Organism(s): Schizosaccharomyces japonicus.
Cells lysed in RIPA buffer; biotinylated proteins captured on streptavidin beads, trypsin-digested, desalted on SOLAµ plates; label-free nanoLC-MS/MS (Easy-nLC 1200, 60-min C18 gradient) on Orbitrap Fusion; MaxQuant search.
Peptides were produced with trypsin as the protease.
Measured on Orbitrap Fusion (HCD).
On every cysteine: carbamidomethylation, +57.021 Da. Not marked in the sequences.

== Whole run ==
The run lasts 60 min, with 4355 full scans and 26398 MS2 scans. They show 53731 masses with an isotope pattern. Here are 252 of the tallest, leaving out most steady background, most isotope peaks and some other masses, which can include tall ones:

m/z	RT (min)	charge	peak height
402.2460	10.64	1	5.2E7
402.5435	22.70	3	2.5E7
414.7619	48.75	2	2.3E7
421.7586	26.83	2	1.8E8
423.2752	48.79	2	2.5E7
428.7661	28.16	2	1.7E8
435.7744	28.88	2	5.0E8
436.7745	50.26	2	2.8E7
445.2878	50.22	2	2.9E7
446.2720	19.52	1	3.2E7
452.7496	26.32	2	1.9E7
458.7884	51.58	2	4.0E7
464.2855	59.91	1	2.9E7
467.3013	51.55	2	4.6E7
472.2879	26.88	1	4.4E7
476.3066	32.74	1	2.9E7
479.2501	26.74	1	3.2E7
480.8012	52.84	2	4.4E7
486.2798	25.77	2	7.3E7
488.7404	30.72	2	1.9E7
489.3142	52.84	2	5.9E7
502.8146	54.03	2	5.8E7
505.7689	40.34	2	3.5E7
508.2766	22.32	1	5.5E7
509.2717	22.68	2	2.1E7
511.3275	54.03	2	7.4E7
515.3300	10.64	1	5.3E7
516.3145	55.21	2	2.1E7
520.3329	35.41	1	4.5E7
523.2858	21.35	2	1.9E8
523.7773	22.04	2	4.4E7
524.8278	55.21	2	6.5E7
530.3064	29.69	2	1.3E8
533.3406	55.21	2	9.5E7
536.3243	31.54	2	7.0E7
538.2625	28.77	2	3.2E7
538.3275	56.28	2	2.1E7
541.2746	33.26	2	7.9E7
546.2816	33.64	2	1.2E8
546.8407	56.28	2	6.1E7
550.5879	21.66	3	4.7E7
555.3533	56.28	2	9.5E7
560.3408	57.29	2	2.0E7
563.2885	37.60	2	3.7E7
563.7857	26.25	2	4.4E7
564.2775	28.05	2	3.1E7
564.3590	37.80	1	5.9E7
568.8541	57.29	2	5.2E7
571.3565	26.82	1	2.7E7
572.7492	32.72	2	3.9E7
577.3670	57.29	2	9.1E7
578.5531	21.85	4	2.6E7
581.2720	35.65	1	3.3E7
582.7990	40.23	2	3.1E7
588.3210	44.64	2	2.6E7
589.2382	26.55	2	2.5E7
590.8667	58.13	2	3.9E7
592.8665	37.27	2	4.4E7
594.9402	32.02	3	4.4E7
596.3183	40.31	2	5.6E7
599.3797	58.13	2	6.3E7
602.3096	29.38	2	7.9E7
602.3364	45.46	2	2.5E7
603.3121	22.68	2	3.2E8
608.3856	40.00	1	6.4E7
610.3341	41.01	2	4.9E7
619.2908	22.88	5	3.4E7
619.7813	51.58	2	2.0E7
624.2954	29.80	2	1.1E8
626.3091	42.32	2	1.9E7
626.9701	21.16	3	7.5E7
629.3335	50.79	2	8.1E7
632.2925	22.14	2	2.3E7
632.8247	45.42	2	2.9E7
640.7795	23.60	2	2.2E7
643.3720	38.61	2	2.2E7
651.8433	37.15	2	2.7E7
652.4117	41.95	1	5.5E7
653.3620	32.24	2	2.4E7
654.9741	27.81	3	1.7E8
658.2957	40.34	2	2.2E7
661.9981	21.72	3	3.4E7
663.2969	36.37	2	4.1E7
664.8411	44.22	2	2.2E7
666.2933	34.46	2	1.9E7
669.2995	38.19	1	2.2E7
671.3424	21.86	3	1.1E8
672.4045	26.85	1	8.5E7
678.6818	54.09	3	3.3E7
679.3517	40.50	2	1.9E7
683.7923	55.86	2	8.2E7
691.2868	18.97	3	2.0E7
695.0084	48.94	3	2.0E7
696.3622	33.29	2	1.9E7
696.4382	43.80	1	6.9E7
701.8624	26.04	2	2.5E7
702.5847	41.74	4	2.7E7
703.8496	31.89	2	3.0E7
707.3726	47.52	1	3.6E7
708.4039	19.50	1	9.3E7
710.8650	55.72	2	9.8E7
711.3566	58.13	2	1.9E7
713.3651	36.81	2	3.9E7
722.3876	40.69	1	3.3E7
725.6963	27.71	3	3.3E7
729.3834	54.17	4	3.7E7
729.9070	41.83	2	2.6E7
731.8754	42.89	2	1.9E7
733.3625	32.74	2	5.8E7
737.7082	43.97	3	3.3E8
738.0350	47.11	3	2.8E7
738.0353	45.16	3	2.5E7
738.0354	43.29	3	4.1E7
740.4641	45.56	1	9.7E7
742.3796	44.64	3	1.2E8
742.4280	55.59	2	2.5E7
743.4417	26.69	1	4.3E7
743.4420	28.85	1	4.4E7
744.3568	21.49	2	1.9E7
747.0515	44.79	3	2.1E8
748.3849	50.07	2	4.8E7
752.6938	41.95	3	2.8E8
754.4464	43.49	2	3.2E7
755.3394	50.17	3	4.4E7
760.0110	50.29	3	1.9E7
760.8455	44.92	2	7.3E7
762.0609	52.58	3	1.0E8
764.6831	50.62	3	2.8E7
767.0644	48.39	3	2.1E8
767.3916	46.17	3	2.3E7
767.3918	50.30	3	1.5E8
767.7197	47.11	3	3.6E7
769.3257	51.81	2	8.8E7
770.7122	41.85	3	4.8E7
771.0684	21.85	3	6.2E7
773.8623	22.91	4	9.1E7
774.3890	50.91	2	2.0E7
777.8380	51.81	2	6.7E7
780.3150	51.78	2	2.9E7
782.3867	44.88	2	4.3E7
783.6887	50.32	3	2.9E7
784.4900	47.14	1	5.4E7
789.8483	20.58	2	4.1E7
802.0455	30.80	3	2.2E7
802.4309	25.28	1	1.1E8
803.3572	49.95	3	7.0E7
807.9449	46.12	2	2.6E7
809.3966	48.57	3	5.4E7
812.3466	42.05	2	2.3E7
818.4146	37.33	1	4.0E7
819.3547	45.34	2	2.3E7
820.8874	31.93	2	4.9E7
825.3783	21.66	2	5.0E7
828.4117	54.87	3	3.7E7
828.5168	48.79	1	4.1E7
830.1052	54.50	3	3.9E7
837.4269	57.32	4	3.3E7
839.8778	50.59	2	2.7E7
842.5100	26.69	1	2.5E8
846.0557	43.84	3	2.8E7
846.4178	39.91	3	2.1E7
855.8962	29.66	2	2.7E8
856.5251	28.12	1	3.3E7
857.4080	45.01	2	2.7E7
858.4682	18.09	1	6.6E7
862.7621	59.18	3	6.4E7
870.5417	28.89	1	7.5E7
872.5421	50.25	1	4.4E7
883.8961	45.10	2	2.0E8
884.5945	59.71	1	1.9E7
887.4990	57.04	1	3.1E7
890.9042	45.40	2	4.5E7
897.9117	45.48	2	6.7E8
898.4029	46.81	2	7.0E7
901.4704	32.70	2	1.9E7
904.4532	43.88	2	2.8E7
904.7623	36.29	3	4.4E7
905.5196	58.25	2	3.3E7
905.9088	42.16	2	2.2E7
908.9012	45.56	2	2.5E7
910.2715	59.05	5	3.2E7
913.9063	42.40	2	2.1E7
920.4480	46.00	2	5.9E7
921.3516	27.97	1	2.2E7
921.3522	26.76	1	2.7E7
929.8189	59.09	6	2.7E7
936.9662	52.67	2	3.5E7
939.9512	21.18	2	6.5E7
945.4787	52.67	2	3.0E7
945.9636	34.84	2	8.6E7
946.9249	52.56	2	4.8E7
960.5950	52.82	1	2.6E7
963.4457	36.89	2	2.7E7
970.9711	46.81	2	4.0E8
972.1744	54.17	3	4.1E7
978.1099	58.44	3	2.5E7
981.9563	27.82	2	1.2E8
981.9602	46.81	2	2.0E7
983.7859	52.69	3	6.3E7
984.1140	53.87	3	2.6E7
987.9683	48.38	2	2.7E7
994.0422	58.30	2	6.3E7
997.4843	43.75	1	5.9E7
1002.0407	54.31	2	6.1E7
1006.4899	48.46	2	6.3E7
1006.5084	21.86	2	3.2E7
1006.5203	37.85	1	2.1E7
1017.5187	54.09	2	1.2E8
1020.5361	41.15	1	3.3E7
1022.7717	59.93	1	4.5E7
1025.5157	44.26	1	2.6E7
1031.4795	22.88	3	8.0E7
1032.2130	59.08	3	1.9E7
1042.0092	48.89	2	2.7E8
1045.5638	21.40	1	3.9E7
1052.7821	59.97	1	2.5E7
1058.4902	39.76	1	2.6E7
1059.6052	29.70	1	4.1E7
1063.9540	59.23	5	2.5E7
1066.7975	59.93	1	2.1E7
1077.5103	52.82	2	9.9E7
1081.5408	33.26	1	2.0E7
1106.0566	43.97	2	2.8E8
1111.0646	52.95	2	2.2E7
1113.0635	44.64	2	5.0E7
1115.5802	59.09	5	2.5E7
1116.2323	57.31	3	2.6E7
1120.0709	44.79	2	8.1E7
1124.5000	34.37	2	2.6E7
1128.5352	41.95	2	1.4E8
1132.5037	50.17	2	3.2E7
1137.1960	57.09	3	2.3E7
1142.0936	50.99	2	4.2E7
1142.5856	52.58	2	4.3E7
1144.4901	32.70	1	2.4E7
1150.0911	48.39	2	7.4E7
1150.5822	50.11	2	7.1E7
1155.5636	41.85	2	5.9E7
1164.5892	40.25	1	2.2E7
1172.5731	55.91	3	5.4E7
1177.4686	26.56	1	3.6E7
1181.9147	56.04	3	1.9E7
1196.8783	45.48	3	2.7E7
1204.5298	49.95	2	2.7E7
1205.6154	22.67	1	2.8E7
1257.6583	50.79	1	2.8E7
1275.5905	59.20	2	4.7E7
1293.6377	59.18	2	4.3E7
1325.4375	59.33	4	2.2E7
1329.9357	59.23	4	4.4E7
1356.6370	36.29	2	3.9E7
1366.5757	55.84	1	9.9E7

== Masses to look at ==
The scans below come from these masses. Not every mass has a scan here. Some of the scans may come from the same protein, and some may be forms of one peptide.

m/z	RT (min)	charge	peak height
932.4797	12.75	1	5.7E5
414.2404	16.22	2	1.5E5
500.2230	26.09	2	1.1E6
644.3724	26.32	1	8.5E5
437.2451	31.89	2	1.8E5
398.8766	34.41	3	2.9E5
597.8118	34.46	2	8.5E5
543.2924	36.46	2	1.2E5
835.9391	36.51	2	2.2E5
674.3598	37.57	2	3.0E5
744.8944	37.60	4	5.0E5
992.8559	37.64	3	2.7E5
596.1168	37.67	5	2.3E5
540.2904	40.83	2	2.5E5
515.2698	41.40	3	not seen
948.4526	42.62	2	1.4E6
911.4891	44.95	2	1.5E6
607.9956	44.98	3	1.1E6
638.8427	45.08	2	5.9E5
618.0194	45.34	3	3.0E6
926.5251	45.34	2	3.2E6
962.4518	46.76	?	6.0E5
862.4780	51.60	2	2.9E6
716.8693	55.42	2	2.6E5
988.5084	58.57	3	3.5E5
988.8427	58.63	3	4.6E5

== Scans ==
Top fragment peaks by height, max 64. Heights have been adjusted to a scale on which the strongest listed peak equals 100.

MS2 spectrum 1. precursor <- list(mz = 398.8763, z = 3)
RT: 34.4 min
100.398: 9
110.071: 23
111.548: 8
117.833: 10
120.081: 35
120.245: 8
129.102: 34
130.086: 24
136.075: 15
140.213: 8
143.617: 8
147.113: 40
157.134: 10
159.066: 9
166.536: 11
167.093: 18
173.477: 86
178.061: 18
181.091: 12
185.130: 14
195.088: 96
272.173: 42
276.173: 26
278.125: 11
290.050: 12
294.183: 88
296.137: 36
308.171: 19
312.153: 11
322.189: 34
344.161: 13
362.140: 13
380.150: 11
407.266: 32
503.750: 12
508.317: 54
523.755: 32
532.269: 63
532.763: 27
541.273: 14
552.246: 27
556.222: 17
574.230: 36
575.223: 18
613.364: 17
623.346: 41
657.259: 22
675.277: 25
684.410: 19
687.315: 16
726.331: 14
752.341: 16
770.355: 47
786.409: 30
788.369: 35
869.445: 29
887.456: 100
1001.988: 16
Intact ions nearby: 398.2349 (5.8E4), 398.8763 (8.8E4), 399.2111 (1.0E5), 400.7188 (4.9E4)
Ion assignments: 147.113 (y1 +K), 294.183 (y2 +F), 407.266 (y3 +L), 508.317 (y4 +T), 623.346 (y5 +D), 786.409 (y6 +Y), 887.456 (y7 +T), 541.273 (y9++ +GH), 308.171 (b3 +IGH), 687.315 (b6 +TYD), 344.161 (b6++), 788.369 (b7 +T), 129.102 (y1-H2O), 130.086 (y1-NH3), 276.173 (y2-H2O), 869.445 (y7-H2O), 503.750 (y8-H2O++), 532.269 (y9-H2O++), 532.763 (y9-NH3++), 770.355 (b7-H2O), 167.093 (int. GH-CO), 195.088 (int. GH), 278.125 (int. GHT-H2O), 296.137 (int. GHT), 362.140 (int. TYD-H2O), 380.150 (int. TYD), 110.071 (Imm-H), 120.081 (Imm-F), 136.075 (Imm-Y)
Matches:
- IGHTYDTLFK	99%

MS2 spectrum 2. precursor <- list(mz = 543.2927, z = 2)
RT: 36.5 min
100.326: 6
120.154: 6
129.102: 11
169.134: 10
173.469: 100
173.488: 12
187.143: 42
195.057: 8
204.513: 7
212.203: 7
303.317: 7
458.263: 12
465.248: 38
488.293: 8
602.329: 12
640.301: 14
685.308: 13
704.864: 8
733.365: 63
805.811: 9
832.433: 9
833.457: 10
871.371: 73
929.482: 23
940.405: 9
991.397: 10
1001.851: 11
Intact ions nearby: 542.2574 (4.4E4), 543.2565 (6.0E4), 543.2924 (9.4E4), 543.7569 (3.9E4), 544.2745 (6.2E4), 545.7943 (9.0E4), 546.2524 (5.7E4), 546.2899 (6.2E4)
Ion assignments: 602.329 (y5), 733.365 (y6 +M), 832.433 (y7 +V), 929.482 (y8 +P), 465.248 (y8++), 129.102 (a2)
Matches:
- GVPVMNLAER	90%

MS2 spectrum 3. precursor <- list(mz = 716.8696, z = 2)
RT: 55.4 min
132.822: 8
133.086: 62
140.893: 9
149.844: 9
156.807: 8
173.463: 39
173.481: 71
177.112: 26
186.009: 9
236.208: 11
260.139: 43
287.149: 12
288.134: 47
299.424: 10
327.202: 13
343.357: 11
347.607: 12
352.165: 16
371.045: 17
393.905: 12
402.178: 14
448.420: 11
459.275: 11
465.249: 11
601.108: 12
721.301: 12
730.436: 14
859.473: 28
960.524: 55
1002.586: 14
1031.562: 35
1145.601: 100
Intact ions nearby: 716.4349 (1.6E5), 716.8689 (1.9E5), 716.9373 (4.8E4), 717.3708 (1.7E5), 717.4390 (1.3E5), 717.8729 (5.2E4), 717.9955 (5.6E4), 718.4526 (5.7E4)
Ion assignments: 730.436 (y6), 859.473 (y7 +E), 960.524 (y8 +T), 1031.562 (y9 +A), 1145.601 (y10 +N), 288.134 (b2 +TW), 402.178 (b3 +N), 260.139 (a2)
Matches:
- TWNATEIDELLK	90%

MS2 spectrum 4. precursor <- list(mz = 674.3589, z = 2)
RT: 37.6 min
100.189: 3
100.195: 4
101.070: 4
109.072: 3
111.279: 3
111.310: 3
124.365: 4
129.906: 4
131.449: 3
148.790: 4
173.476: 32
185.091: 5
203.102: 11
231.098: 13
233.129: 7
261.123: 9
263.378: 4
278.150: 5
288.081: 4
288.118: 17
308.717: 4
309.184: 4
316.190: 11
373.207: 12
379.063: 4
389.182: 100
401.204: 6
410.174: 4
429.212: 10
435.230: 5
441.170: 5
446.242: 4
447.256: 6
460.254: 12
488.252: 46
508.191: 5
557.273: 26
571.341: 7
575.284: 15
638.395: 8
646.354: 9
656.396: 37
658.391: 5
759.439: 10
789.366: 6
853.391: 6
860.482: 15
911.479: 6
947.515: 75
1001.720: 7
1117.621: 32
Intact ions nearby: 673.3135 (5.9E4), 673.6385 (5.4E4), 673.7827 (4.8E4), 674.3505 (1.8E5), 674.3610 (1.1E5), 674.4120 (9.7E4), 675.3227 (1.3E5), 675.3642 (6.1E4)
Ion assignments: 658.391 (y5), 759.439 (y6 +T), 860.482 (y7 +T), 947.515 (y8 +S), 1117.621 (y10 +GI), 231.098 (b2 +TE), 288.118 (b3 +G), 401.204 (b4 +I), 203.102 (a2), 373.207 (a4), 101.070 (Imm-Q)
Matches:
- TEGISTTELLQR	99%

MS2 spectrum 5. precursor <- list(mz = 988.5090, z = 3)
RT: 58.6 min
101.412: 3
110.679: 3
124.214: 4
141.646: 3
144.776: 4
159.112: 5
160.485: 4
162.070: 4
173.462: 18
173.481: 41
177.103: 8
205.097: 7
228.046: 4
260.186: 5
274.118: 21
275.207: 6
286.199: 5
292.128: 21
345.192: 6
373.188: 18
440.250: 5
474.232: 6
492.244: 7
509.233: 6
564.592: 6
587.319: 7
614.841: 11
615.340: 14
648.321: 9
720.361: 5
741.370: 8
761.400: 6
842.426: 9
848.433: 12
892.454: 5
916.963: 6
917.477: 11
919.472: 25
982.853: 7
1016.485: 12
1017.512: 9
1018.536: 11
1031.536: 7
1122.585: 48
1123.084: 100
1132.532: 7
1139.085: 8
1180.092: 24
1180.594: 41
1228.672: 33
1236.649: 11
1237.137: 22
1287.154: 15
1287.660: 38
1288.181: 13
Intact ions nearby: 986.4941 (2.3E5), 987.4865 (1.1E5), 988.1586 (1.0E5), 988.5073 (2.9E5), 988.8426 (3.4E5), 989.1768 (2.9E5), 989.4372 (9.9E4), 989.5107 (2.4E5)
Ion assignments: 275.207 (y2 +KK), 648.321 (y5 +EED), 761.400 (y6 +I), 848.433 (y7 +S), 919.472 (y8 +A), 1018.536 (y9 +V), 1228.672 (y11 +PL), 614.841 (y11++), 916.963 (y17++), 1122.585 (y21++), 1180.092 (y22++ +D), 1236.649 (y23++ +L), 1287.154 (y24++ +T), 205.097 (b2 +GF), 292.128 (b3 +S), 492.244 (b5 +VT), 720.361 (b7 +LD), 274.118 (b3-H2O), 373.188 (b4-H2O), 474.232 (b5-H2O), 587.319 (b6-H2O), 177.103 (a2), 615.340 (y11++ M+1), 1123.084 (y21++ M+1), 1180.594 (y22++ M+1), 1287.660 (y24++ M+1)
Matches:
- GFSVTLDPNTVTTLSSDPLVASIEEDKK	99%

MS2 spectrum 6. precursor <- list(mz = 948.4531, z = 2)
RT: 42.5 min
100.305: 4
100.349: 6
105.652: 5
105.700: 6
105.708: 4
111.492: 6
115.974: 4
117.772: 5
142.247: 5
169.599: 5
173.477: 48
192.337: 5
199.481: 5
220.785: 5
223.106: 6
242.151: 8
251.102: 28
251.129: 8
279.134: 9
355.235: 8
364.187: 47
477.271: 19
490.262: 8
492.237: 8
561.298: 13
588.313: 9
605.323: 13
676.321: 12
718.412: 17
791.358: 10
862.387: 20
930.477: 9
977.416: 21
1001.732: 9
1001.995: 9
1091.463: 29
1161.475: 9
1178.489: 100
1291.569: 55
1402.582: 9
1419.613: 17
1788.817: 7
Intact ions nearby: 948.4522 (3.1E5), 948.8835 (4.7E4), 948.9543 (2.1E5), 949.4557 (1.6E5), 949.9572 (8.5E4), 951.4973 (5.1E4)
Ion assignments: 490.262 (y4), 561.298 (y5 +A), 676.321 (y6 +D), 791.358 (y7 +D), 862.387 (y8 +A), 977.416 (y9 +D), 1091.463 (y10 +N), 1178.489 (y11 +S), 1291.569 (y12 +L), 251.102 (b2 +SY), 364.187 (b3 +I), 477.271 (b4 +I), 605.323 (b5 +Q), 718.412 (b6 +L), 1161.475 (y11-NH3), 223.106 (a2), 242.151 (int. IQ), 355.235 (int. IIQ)
Matches:
- SYIIQLSNDADDASVER	99%

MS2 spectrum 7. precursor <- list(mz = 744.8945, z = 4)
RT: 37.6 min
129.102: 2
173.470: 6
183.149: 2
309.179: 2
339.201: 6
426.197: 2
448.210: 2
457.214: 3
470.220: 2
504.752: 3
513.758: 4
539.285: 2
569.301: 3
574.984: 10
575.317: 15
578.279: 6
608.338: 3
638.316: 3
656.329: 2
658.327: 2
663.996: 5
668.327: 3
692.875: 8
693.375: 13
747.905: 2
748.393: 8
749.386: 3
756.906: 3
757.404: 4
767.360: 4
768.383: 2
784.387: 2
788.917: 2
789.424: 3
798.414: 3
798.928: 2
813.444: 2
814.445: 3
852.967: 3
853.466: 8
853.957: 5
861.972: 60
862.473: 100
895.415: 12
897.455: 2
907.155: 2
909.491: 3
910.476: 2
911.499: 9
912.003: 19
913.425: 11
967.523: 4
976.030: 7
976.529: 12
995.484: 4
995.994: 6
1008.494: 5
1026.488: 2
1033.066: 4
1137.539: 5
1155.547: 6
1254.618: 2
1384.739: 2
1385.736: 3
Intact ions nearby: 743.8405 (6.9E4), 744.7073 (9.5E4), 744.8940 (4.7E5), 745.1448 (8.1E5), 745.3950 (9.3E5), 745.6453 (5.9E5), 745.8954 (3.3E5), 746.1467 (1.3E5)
Ion assignments: 909.491 (y8), 1384.739 (y12), 692.875 (y12++), 756.906 (y13++ +Q), 813.444 (y14++ +I), 861.972 (y15++ +P), 574.984 (y15+++), 911.499 (y16++ +V), 976.030 (y17++ +E), 656.329 (b6), 913.425 (b8 +EQ), 457.214 (b8++), 513.758 (b9++ +I), 1155.547 (b10 +E), 578.279 (b10++), 1254.618 (b11 +V), 129.102 (y1-H2O), 748.393 (y13-NH3++), 853.466 (y15-NH3++), 967.523 (y17-NH3++), 470.220 (b4-H2O), 638.316 (b6-H2O), 767.360 (b7-H2O), 895.415 (b8-H2O), 448.210 (b8-H2O++), 1008.494 (b9-H2O), 504.752 (b9-H2O++), 1137.539 (b10-H2O), 339.201 (int. PIQ), 426.197 (int. PAEQ), 539.285 (int. PAEQI), 668.327 (int. PAEQIE), 575.317 (y15+++ M+1), 693.375 (y12++ M+1), 757.404 (y13++ M+1), 862.473 (y15++ M+1), 912.003 (y16++ M+1), 976.529 (y17++ M+1), 1385.736 (y12 M+1)
Matches:
- EETKPAEQIEVPIQPLHQGNLNNLHK	90%

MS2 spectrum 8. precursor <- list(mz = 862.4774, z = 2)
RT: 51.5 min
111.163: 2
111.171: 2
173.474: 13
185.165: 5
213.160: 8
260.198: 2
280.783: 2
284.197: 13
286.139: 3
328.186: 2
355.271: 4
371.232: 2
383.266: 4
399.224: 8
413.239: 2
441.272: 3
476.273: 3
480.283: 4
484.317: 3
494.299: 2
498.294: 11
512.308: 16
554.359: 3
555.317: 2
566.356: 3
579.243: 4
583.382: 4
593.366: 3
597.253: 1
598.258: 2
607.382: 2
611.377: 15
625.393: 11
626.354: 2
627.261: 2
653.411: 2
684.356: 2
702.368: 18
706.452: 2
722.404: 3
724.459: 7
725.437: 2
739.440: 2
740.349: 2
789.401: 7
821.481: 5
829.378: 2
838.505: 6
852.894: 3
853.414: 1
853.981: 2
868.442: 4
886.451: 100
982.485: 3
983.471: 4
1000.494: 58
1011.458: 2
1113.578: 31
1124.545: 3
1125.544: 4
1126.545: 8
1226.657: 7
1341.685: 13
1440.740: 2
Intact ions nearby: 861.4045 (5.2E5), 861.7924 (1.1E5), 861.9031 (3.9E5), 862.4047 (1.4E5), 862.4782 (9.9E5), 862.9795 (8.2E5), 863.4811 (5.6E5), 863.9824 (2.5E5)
Ion assignments: 260.198 (y2 +LK), 476.273 (y4 +SE), 702.368 (y6 +PE), 789.401 (y7 +S), 886.451 (y8 +P), 1000.494 (y9 +N), 1113.578 (y10 +L), 1226.657 (y11 +L), 1341.685 (y12 +D), 213.160 (b2 +VL), 284.197 (b3 +A), 383.266 (b4 +V), 498.294 (b5 +D), 611.377 (b6 +L), 724.459 (b7 +L), 838.505 (b8 +N), 371.232 (y3-H2O), 684.356 (y6-H2O), 868.442 (y8-H2O), 982.485 (y9-H2O), 983.471 (y9-NH3), 480.283 (b5-H2O), 593.366 (b6-H2O), 706.452 (b7-H2O), 821.481 (b8-NH3), 185.165 (a2), 355.271 (a4), 583.382 (a6), 286.139 (int. AVD), 328.186 (int. VDL), 399.224 (int. LAVD), 441.272 (int. VDLL), 627.261 (int. PSPESE)
Matches:
- VLAVDLLNPSPESELK	99%

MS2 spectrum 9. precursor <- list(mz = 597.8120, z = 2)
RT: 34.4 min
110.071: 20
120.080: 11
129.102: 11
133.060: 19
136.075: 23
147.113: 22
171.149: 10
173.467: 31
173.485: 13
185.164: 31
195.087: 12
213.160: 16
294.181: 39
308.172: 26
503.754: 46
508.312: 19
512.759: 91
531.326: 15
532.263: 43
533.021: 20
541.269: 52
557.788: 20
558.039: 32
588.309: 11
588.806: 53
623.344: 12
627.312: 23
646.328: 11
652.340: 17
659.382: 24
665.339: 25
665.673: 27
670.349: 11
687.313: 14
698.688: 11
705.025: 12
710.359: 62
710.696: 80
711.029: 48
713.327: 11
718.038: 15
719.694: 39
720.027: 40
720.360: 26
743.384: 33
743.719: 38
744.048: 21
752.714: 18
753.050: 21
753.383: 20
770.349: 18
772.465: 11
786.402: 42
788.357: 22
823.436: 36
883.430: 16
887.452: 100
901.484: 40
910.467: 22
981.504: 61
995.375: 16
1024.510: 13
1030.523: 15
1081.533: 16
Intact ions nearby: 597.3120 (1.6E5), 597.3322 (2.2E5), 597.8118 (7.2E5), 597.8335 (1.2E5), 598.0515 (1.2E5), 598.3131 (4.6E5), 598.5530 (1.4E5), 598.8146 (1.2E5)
The same neutral mass as scan 1, at another charge and at about the same time. Shared peaks include that scan's b7, y1, y2, y4, y5, y6, y7 and y9++.
Ion assignments: 147.113 (y1 +K), 294.181 (y2 +F), 508.312 (y4 +TL), 623.344 (y5 +D), 786.402 (y6 +Y), 887.452 (y7 +T), 1024.510 (y8 +H), 512.759 (y8++), 1081.533 (y9 +G), 541.269 (y9++), 308.172 (b3 +IGH), 687.313 (b6 +TYD), 788.357 (b7 +T), 129.102 (y1-H2O), 503.754 (y8-H2O++), 532.263 (y9-H2O++), 770.349 (b7-H2O), 883.430 (b8-H2O), 588.806 (precursor-H2O++), 110.071 (Imm-H), 120.080 (Imm-F), 136.075 (Imm-Y)
Matches:
- IGHTYDTLFK	99%

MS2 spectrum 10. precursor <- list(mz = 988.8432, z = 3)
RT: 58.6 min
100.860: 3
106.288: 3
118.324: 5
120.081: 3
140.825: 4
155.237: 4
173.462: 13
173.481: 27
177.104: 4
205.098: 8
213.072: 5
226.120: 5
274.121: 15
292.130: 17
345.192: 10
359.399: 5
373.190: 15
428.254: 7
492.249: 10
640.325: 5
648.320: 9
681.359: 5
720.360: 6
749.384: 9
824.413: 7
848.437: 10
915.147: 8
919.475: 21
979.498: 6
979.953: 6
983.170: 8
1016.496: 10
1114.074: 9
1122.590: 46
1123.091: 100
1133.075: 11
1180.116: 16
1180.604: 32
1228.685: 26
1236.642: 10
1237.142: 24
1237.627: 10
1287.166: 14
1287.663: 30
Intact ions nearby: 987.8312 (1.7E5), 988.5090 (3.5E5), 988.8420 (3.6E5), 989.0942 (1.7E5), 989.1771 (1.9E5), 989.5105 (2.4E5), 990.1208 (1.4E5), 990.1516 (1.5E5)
Ion assignments: 648.320 (y5), 848.437 (y7 +SI), 919.475 (y8 +A), 1228.685 (y11 +PLV), 1122.590 (y21++), 1236.642 (y23++ +LD), 1287.166 (y24++ +T), 205.098 (b2 +GF), 292.130 (b3 +S), 492.249 (b5 +VT), 720.360 (b7 +LD), 1114.074 (y21-NH3++), 274.121 (b3-H2O), 373.190 (b4-H2O), 177.104 (a2), 120.081 (Imm-F), 1123.091 (y21++ M+1), 1237.142 (y23++ M+1), 1287.663 (y24++ M+1)
Matches:
- GFSVTLDPNTVTTLSSDPLVASIEEDKK selected as M+1	90%

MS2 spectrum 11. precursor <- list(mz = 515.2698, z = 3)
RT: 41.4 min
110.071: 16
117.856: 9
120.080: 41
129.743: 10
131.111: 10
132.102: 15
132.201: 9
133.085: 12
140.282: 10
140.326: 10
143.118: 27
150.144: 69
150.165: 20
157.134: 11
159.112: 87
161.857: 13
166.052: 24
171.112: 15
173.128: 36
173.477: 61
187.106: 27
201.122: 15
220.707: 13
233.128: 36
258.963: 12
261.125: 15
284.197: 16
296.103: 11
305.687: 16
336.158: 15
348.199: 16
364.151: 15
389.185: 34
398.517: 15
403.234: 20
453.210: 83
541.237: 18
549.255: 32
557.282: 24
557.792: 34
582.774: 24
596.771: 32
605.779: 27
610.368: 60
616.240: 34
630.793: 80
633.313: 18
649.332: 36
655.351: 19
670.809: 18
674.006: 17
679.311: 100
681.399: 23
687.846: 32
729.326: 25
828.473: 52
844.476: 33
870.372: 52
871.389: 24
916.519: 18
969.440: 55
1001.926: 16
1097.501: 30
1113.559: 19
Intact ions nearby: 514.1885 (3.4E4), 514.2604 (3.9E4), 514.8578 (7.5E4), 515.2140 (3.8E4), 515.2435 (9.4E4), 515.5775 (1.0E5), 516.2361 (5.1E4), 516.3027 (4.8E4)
Ion assignments: nothing assigned
Matches: no peptide assigned

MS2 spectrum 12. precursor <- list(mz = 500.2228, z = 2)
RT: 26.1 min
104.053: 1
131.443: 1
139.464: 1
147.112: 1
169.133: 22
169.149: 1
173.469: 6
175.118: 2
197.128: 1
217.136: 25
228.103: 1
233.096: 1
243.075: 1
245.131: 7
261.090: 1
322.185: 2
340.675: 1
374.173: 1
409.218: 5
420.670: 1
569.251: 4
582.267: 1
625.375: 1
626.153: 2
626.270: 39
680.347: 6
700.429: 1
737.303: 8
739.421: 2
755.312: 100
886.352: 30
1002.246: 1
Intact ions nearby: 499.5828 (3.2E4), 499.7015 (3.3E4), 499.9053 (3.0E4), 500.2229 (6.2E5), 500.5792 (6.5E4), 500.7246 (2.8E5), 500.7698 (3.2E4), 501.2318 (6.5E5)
Ion assignments: 175.118 (y1 +R), 322.185 (y2 +F), 409.218 (y3 +S), 569.251 (y4 +C), 626.270 (y5 +G), 755.312 (y6 +E), 886.352 (y7 +M), 245.131 (b2 +LM), 374.173 (b3 +E), 737.303 (y6-H2O), 217.136 (a2), 233.096 (int. ME-CO), 261.090 (int. ME), 104.053 (Imm-M)
Matches:
- LMEGCSFR	99%

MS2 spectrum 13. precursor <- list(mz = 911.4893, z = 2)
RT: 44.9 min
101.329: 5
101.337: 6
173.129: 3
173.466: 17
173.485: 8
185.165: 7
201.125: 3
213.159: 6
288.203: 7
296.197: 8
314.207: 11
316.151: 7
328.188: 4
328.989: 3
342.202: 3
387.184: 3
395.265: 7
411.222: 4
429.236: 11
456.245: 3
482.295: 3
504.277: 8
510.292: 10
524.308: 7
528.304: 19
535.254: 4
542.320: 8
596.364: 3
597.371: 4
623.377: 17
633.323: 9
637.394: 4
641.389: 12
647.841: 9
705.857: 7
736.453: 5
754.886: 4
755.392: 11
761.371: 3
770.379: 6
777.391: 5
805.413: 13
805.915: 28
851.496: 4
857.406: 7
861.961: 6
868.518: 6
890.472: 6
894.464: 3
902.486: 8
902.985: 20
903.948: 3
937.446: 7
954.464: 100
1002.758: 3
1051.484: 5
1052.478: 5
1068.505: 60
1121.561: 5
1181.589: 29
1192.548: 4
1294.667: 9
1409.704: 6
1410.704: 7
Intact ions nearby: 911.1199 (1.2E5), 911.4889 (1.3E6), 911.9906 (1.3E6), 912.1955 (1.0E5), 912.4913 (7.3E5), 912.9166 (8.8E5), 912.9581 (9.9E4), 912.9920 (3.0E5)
Ion assignments: 288.203 (y2 +LR), 504.277 (y4 +SE), 633.323 (y5 +E), 770.379 (y6 +H), 857.406 (y7 +S), 954.464 (y8 +P), 1068.505 (y9 +N), 1181.589 (y10 +L), 1294.667 (y11 +L), 647.841 (y11++), 1409.704 (y12 +D), 754.886 (y13++ +V), 805.413 (y14++ +T), 861.961 (y15++ +L), 213.159 (b2 +VL), 314.207 (b3 +T), 528.304 (b5 +VD), 641.389 (b6 +L), 868.518 (b8 +LN), 937.446 (y8-NH3), 1051.484 (y9-NH3), 296.197 (b3-H2O), 395.265 (b4-H2O), 510.292 (b5-H2O), 623.377 (b6-H2O), 736.453 (b7-H2O), 851.496 (b8-NH3), 185.165 (a2), 902.486 (precursor-H2O++), 902.985 (precursor-NH3++), 173.129 (int. TV-CO), 201.125 (int. TV), 316.151 (int. TVD), 328.188 (int. VDL), 342.202 (int. DLL), 429.236 (int. LTVD), 456.245 (int. DLLN), 1052.478 (y9-NH3 M+1), 1410.704 (y12 M+1)
Matches:
- VLTVDLLNPSHESELR	99%

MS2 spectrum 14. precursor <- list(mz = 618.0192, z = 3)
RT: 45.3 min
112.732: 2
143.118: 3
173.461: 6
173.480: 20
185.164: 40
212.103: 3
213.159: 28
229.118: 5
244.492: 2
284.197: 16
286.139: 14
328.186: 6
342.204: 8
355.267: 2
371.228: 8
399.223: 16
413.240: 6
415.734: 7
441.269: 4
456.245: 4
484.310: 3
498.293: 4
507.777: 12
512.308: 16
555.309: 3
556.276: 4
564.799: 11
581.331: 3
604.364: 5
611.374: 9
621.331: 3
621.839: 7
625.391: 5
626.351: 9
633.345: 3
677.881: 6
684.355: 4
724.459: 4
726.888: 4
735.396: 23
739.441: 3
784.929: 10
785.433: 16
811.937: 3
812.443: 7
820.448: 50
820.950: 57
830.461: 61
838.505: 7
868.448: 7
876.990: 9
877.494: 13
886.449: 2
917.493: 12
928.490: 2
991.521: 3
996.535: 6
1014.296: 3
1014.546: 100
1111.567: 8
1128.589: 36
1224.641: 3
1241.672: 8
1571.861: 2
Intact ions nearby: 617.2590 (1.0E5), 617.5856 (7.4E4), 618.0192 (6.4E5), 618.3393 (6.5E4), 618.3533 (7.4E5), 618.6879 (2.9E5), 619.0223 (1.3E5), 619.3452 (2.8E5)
Compared with scan 8, this peptide measures about 128.10 Da heavier. The peaks in common include scan 8's b2, b3, b5, b6, b7 and b8. Moved by the same mass: scan 8's y4 to 604.364 (y5 here), y6 to 830.461 (y7 here), y7 to 917.493 (y8 here), y8 to 1014.546 (y9 here), y9 to 1128.589 (y10 here).
Ion assignments: 604.364 (y5), 830.461 (y7 +PE), 415.734 (y7++), 917.493 (y8 +S), 1014.546 (y9 +P), 507.777 (y9++), 1128.589 (y10 +N), 564.799 (y10++), 1241.672 (y11 +L), 677.881 (y12++ +L), 735.396 (y13++ +D), 784.929 (y14++ +V), 820.448 (y15++ +A), 876.990 (y16++ +L), 213.159 (b2 +VL), 284.197 (b3 +A), 498.293 (b5 +VD), 611.374 (b6 +L), 724.459 (b7 +L), 838.505 (b8 +N), 812.443 (y7-H2O), 996.535 (y9-H2O), 1111.567 (y10-NH3), 1224.641 (y11-NH3), 726.888 (y13-NH3++), 811.937 (y15-NH3++), 185.164 (a2), 212.103 (int. NP), 229.118 (int. DL), 286.139 (int. AVD), 328.186 (int. VDL), 342.204 (int. DLL), 371.228 (int. ELK), 399.223 (int. LAVD), 441.269 (int. VDLL), 456.245 (int. DLLN), 684.355 (int. PESELK), 785.433 (y14++ M+1), 820.950 (y15++ M+1), 877.494 (y16++ M+1)
Matches:
- VLAVDLLNPSPESELKK	99%

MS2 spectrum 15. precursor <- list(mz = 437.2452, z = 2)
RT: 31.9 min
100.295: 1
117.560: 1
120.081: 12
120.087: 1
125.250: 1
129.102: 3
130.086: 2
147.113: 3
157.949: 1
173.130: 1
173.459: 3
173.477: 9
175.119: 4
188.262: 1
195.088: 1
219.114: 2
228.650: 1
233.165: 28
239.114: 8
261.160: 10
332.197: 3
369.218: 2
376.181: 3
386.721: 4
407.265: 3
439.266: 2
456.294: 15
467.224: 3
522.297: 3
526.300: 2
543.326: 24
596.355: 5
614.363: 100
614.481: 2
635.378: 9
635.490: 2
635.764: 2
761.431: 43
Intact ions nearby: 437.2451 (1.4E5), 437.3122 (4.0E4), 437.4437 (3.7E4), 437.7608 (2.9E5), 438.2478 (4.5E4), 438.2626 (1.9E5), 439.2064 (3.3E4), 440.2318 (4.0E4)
Ion assignments: 147.113 (y1 +K), 407.265 (y3 +FL), 522.297 (y4 +D), 635.378 (y5 +L), 386.721 (y6++ +H), 239.114 (b2 +TH), 467.224 (b4 +LD), 129.102 (y1-H2O), 130.086 (y1-NH3), 120.081 (Imm-F)
Matches:
- THLDFLK	80%
- other	20%
Probable second peptide in the scan: IFASPIAR (2+, m/z 437.76): 175.119 (y1), 261.160 (b2), 332.197 (b3), 456.294 (y4), 543.326 (y5), 614.363 (y6), 761.431 (y7)

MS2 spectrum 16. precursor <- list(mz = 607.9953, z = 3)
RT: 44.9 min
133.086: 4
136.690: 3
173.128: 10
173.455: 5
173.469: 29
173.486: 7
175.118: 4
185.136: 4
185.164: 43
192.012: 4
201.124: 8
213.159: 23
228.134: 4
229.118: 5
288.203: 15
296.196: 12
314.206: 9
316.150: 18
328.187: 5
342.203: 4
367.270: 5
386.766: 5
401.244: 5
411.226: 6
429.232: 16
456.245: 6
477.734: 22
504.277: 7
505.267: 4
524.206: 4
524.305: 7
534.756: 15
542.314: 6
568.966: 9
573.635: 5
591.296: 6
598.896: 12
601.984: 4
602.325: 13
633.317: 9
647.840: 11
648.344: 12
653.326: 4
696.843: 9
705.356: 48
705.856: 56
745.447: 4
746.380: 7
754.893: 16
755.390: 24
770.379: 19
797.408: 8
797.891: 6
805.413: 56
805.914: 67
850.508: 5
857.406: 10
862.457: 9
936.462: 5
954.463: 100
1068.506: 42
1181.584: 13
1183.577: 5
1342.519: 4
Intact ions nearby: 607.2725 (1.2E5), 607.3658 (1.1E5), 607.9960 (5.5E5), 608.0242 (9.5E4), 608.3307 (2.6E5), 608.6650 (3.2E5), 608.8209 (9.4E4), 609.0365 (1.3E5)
Same neutral mass as scan 13, in a different charge state and at about the same time. Recurring here: that scan's y6, y7, y8, y9, y10, y11++, y13++ and y14++.
Ion assignments: 175.118 (y1 +R), 288.203 (y2 +L), 504.277 (y4 +SE), 633.317 (y5 +E), 770.379 (y6 +H), 857.406 (y7 +S), 954.463 (y8 +P), 477.734 (y8++), 1068.506 (y9 +N), 534.756 (y9++), 1181.584 (y10 +L), 591.296 (y10++), 647.840 (y11++ +L), 705.356 (y12++ +D), 754.893 (y13++ +V), 805.413 (y14++ +T), 213.159 (b2 +VL), 314.206 (b3 +T), 936.462 (y8-H2O), 696.843 (y12-NH3++), 746.380 (y13-NH3++), 296.196 (b3-H2O), 850.508 (b8-H2O), 185.164 (a2), 601.984 (precursor-H2O+++), 602.325 (precursor-NH3+++), 173.128 (int. TV-CO), 201.124 (int. TV), 228.134 (int. LN), 229.118 (int. DL), 316.150 (int. TVD), 328.187 (int. VDL), 342.203 (int. DLL), 429.232 (int. LTVD), 456.245 (int. DLLN), 648.344 (y11++ M+1), 705.856 (y12++ M+1), 755.390 (y13++ M+1), 805.914 (y14++ M+1)
Matches:
- VLTVDLLNPSHESELR	99%

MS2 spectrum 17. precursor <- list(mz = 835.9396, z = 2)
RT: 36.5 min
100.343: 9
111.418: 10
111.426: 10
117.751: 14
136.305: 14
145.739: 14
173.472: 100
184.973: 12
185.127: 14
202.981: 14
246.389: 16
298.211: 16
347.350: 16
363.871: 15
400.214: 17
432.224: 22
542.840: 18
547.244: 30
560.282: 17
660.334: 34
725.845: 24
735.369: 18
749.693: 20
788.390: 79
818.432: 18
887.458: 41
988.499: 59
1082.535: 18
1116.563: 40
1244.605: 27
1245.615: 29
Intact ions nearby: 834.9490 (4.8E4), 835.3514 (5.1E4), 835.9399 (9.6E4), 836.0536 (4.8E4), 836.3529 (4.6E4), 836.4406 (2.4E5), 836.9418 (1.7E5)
Ion assignments: 432.224 (y3 +QER), 547.244 (y4 +D), 660.334 (y5 +L), 788.390 (y6 +Q), 887.458 (y7 +V), 988.499 (y8 +T), 1116.563 (y9 +Q), 1244.605 (y10 +Q), 185.127 (b2 +LA), 298.211 (b3 +L), 735.369 (y12-NH3++), 1245.615 (y10 M+1)
Matches:
- LALEQQTVQLDQER	99%

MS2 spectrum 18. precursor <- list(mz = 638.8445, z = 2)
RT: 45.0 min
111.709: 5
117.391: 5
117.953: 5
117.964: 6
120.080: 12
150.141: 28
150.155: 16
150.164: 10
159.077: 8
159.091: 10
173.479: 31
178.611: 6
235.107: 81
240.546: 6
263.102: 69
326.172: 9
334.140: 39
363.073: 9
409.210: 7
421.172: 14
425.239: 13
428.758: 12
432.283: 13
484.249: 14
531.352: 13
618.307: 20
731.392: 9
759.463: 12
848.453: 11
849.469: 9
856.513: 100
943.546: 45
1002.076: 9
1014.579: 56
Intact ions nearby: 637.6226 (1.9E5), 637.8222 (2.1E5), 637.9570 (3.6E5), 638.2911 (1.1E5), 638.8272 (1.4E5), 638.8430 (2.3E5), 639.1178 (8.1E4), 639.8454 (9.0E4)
Ion assignments: 432.283 (y4), 531.352 (y5 +V), 759.463 (y7 +DI), 856.513 (y8 +P), 428.758 (y8++), 943.546 (y9 +S), 1014.579 (y10 +A), 263.102 (b2 +DF), 334.140 (b3 +A), 421.172 (b4 +S), 235.107 (a2), 159.077 (int. AS), 326.172 (int. PDI), 425.239 (int. PDIV), 120.080 (Imm-F)
Matches:
- DFASPDIVTLAK	99%

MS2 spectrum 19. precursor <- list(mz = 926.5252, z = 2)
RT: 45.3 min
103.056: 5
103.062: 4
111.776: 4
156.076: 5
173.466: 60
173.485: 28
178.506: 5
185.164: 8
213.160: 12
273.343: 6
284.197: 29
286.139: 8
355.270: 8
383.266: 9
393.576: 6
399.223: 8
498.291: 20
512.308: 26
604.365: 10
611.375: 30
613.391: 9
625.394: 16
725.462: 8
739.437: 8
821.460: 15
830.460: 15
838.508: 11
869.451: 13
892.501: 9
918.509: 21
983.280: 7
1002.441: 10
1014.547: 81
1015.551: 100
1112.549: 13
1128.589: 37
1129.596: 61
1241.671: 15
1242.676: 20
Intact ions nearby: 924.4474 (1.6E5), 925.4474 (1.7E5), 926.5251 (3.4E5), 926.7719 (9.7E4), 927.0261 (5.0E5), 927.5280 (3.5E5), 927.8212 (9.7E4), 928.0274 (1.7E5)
Same neutral mass as scan 14, in a different charge state and at about the same time. Recurring here: scan 14's b5, b6, b8, y5, y7, y9, y10 and y11.
Ion assignments: 604.365 (y5), 830.460 (y7 +PE), 1014.547 (y9 +PS), 1128.589 (y10 +N), 1241.671 (y11 +L), 213.160 (b2 +VL), 284.197 (b3 +A), 383.266 (b4 +V), 498.291 (b5 +D), 611.375 (b6 +L), 838.508 (b8 +LN), 185.164 (a2), 355.270 (a4), 286.139 (int. AVD), 399.223 (int. LAVD), 1015.551 (y9 M+1), 1242.676 (y11 M+1)
Matches:
- VLAVDLLNPSPESELKK	99%

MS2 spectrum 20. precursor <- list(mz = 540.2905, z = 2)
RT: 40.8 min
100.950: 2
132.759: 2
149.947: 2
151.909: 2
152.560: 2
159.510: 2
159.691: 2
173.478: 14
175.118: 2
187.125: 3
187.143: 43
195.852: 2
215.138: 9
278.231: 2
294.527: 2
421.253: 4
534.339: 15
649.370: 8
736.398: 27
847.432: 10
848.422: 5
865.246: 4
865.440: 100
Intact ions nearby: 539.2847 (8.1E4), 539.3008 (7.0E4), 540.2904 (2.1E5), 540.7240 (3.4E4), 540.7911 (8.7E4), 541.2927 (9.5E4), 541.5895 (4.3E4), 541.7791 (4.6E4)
Ion assignments: 175.118 (y1 +R), 421.253 (y3 +FV), 534.339 (y4 +I), 649.370 (y5 +D), 736.398 (y6 +S), 865.440 (y7 +E), 215.138 (b2 +TI), 847.432 (y7-H2O), 187.143 (a2)
Matches:
- TIESDIFVR	99%

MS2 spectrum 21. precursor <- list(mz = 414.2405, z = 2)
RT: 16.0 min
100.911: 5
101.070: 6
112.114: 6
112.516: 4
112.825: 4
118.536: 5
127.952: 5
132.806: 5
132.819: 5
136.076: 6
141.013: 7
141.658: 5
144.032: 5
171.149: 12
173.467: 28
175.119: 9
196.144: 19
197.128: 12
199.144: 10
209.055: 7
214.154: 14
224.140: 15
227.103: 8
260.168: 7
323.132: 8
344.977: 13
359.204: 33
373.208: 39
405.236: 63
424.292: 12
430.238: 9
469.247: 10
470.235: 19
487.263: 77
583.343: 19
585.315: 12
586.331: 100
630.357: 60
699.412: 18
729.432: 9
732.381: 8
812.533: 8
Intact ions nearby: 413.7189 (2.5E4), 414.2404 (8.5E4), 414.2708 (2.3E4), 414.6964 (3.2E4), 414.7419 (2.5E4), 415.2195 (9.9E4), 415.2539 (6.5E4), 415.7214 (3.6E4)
Ion assignments: 175.119 (y1 +R), 359.204 (y3 +SP), 487.263 (y4 +Q), 586.331 (y5 +V), 699.412 (y6 +L), 469.247 (y4-H2O), 470.235 (y4-NH3), 224.140 (b2-H2O), 101.070 (a1), 214.154 (a2), 405.236 (precursor-H2O++)
Matches:
- QLVQSPR	99%

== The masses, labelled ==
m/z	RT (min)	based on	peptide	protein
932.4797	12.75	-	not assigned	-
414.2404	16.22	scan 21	QLVQSPR	rps27b
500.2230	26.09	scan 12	LMEGCSFR	rps27b
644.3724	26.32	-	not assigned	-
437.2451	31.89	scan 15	THLDFLK (uncertain)	ect1, if the peptide is right
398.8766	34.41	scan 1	IGHTYDTLFK	pbi2
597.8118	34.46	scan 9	IGHTYDTLFK	pbi2
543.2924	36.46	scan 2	GVPVMNLAER	ect1
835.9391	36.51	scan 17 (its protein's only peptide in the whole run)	LALEQQTVQLDQER	ede1 (rests on one peptide)
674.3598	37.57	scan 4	TEGISTTELLQR	ect1
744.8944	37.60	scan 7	EETKPAEQIEVPIQPLHQGNLNNLHK	spo12
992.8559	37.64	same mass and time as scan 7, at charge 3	EETKPAEQIEVPIQPLHQGNLNNLHK	spo12
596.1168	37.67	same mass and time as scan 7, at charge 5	EETKPAEQIEVPIQPLHQGNLNNLHK	spo12
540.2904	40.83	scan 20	TIESDIFVR	ect1
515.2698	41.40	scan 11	not assigned	-
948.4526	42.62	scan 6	SYIIQLSNDADDASVER	pbi2
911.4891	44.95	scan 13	VLTVDLLNPSHESELR	a variant or close relative of rps27b
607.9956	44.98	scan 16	VLTVDLLNPSHESELR	a variant or close relative of rps27b
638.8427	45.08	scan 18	DFASPDIVTLAK	arg1
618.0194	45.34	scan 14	VLAVDLLNPSPESELKK	rps27b
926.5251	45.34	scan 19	VLAVDLLNPSPESELKK	rps27b
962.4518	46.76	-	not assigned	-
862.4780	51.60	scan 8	VLAVDLLNPSPESELK	rps27b
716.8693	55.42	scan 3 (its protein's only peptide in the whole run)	TWNATEIDELLK	pre9 (rests on one peptide)
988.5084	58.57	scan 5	GFSVTLDPNTVTTLSSDPLVASIEEDKK	pbi2
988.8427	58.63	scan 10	GFSVTLDPNTVTTLSSDPLVASIEEDKK selected as M+1	pbi2

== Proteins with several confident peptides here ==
- Scans 1, 5, 6, 9 and 10: 3 peptides of Subtilisin cleaved region like protein (pbi2, B6JXE4). These scans cover residues 5-21 and 33-70 of its 74 residues.
- Scans 2, 4 and 20: 3 peptides of ethanolamine-phosphate cytidylyltransferase (ect1, B6K7C0). These scans cover residues 46-55, 120-131 and 167-175 of its 349 residues. Scan 15 may belong here too.
- Scans 8, 12, 13, 14, 16, 19 and 21: 5 peptides of 40S ribosomal protein S27 (rps27b, B6K8C0) or of its close relatives.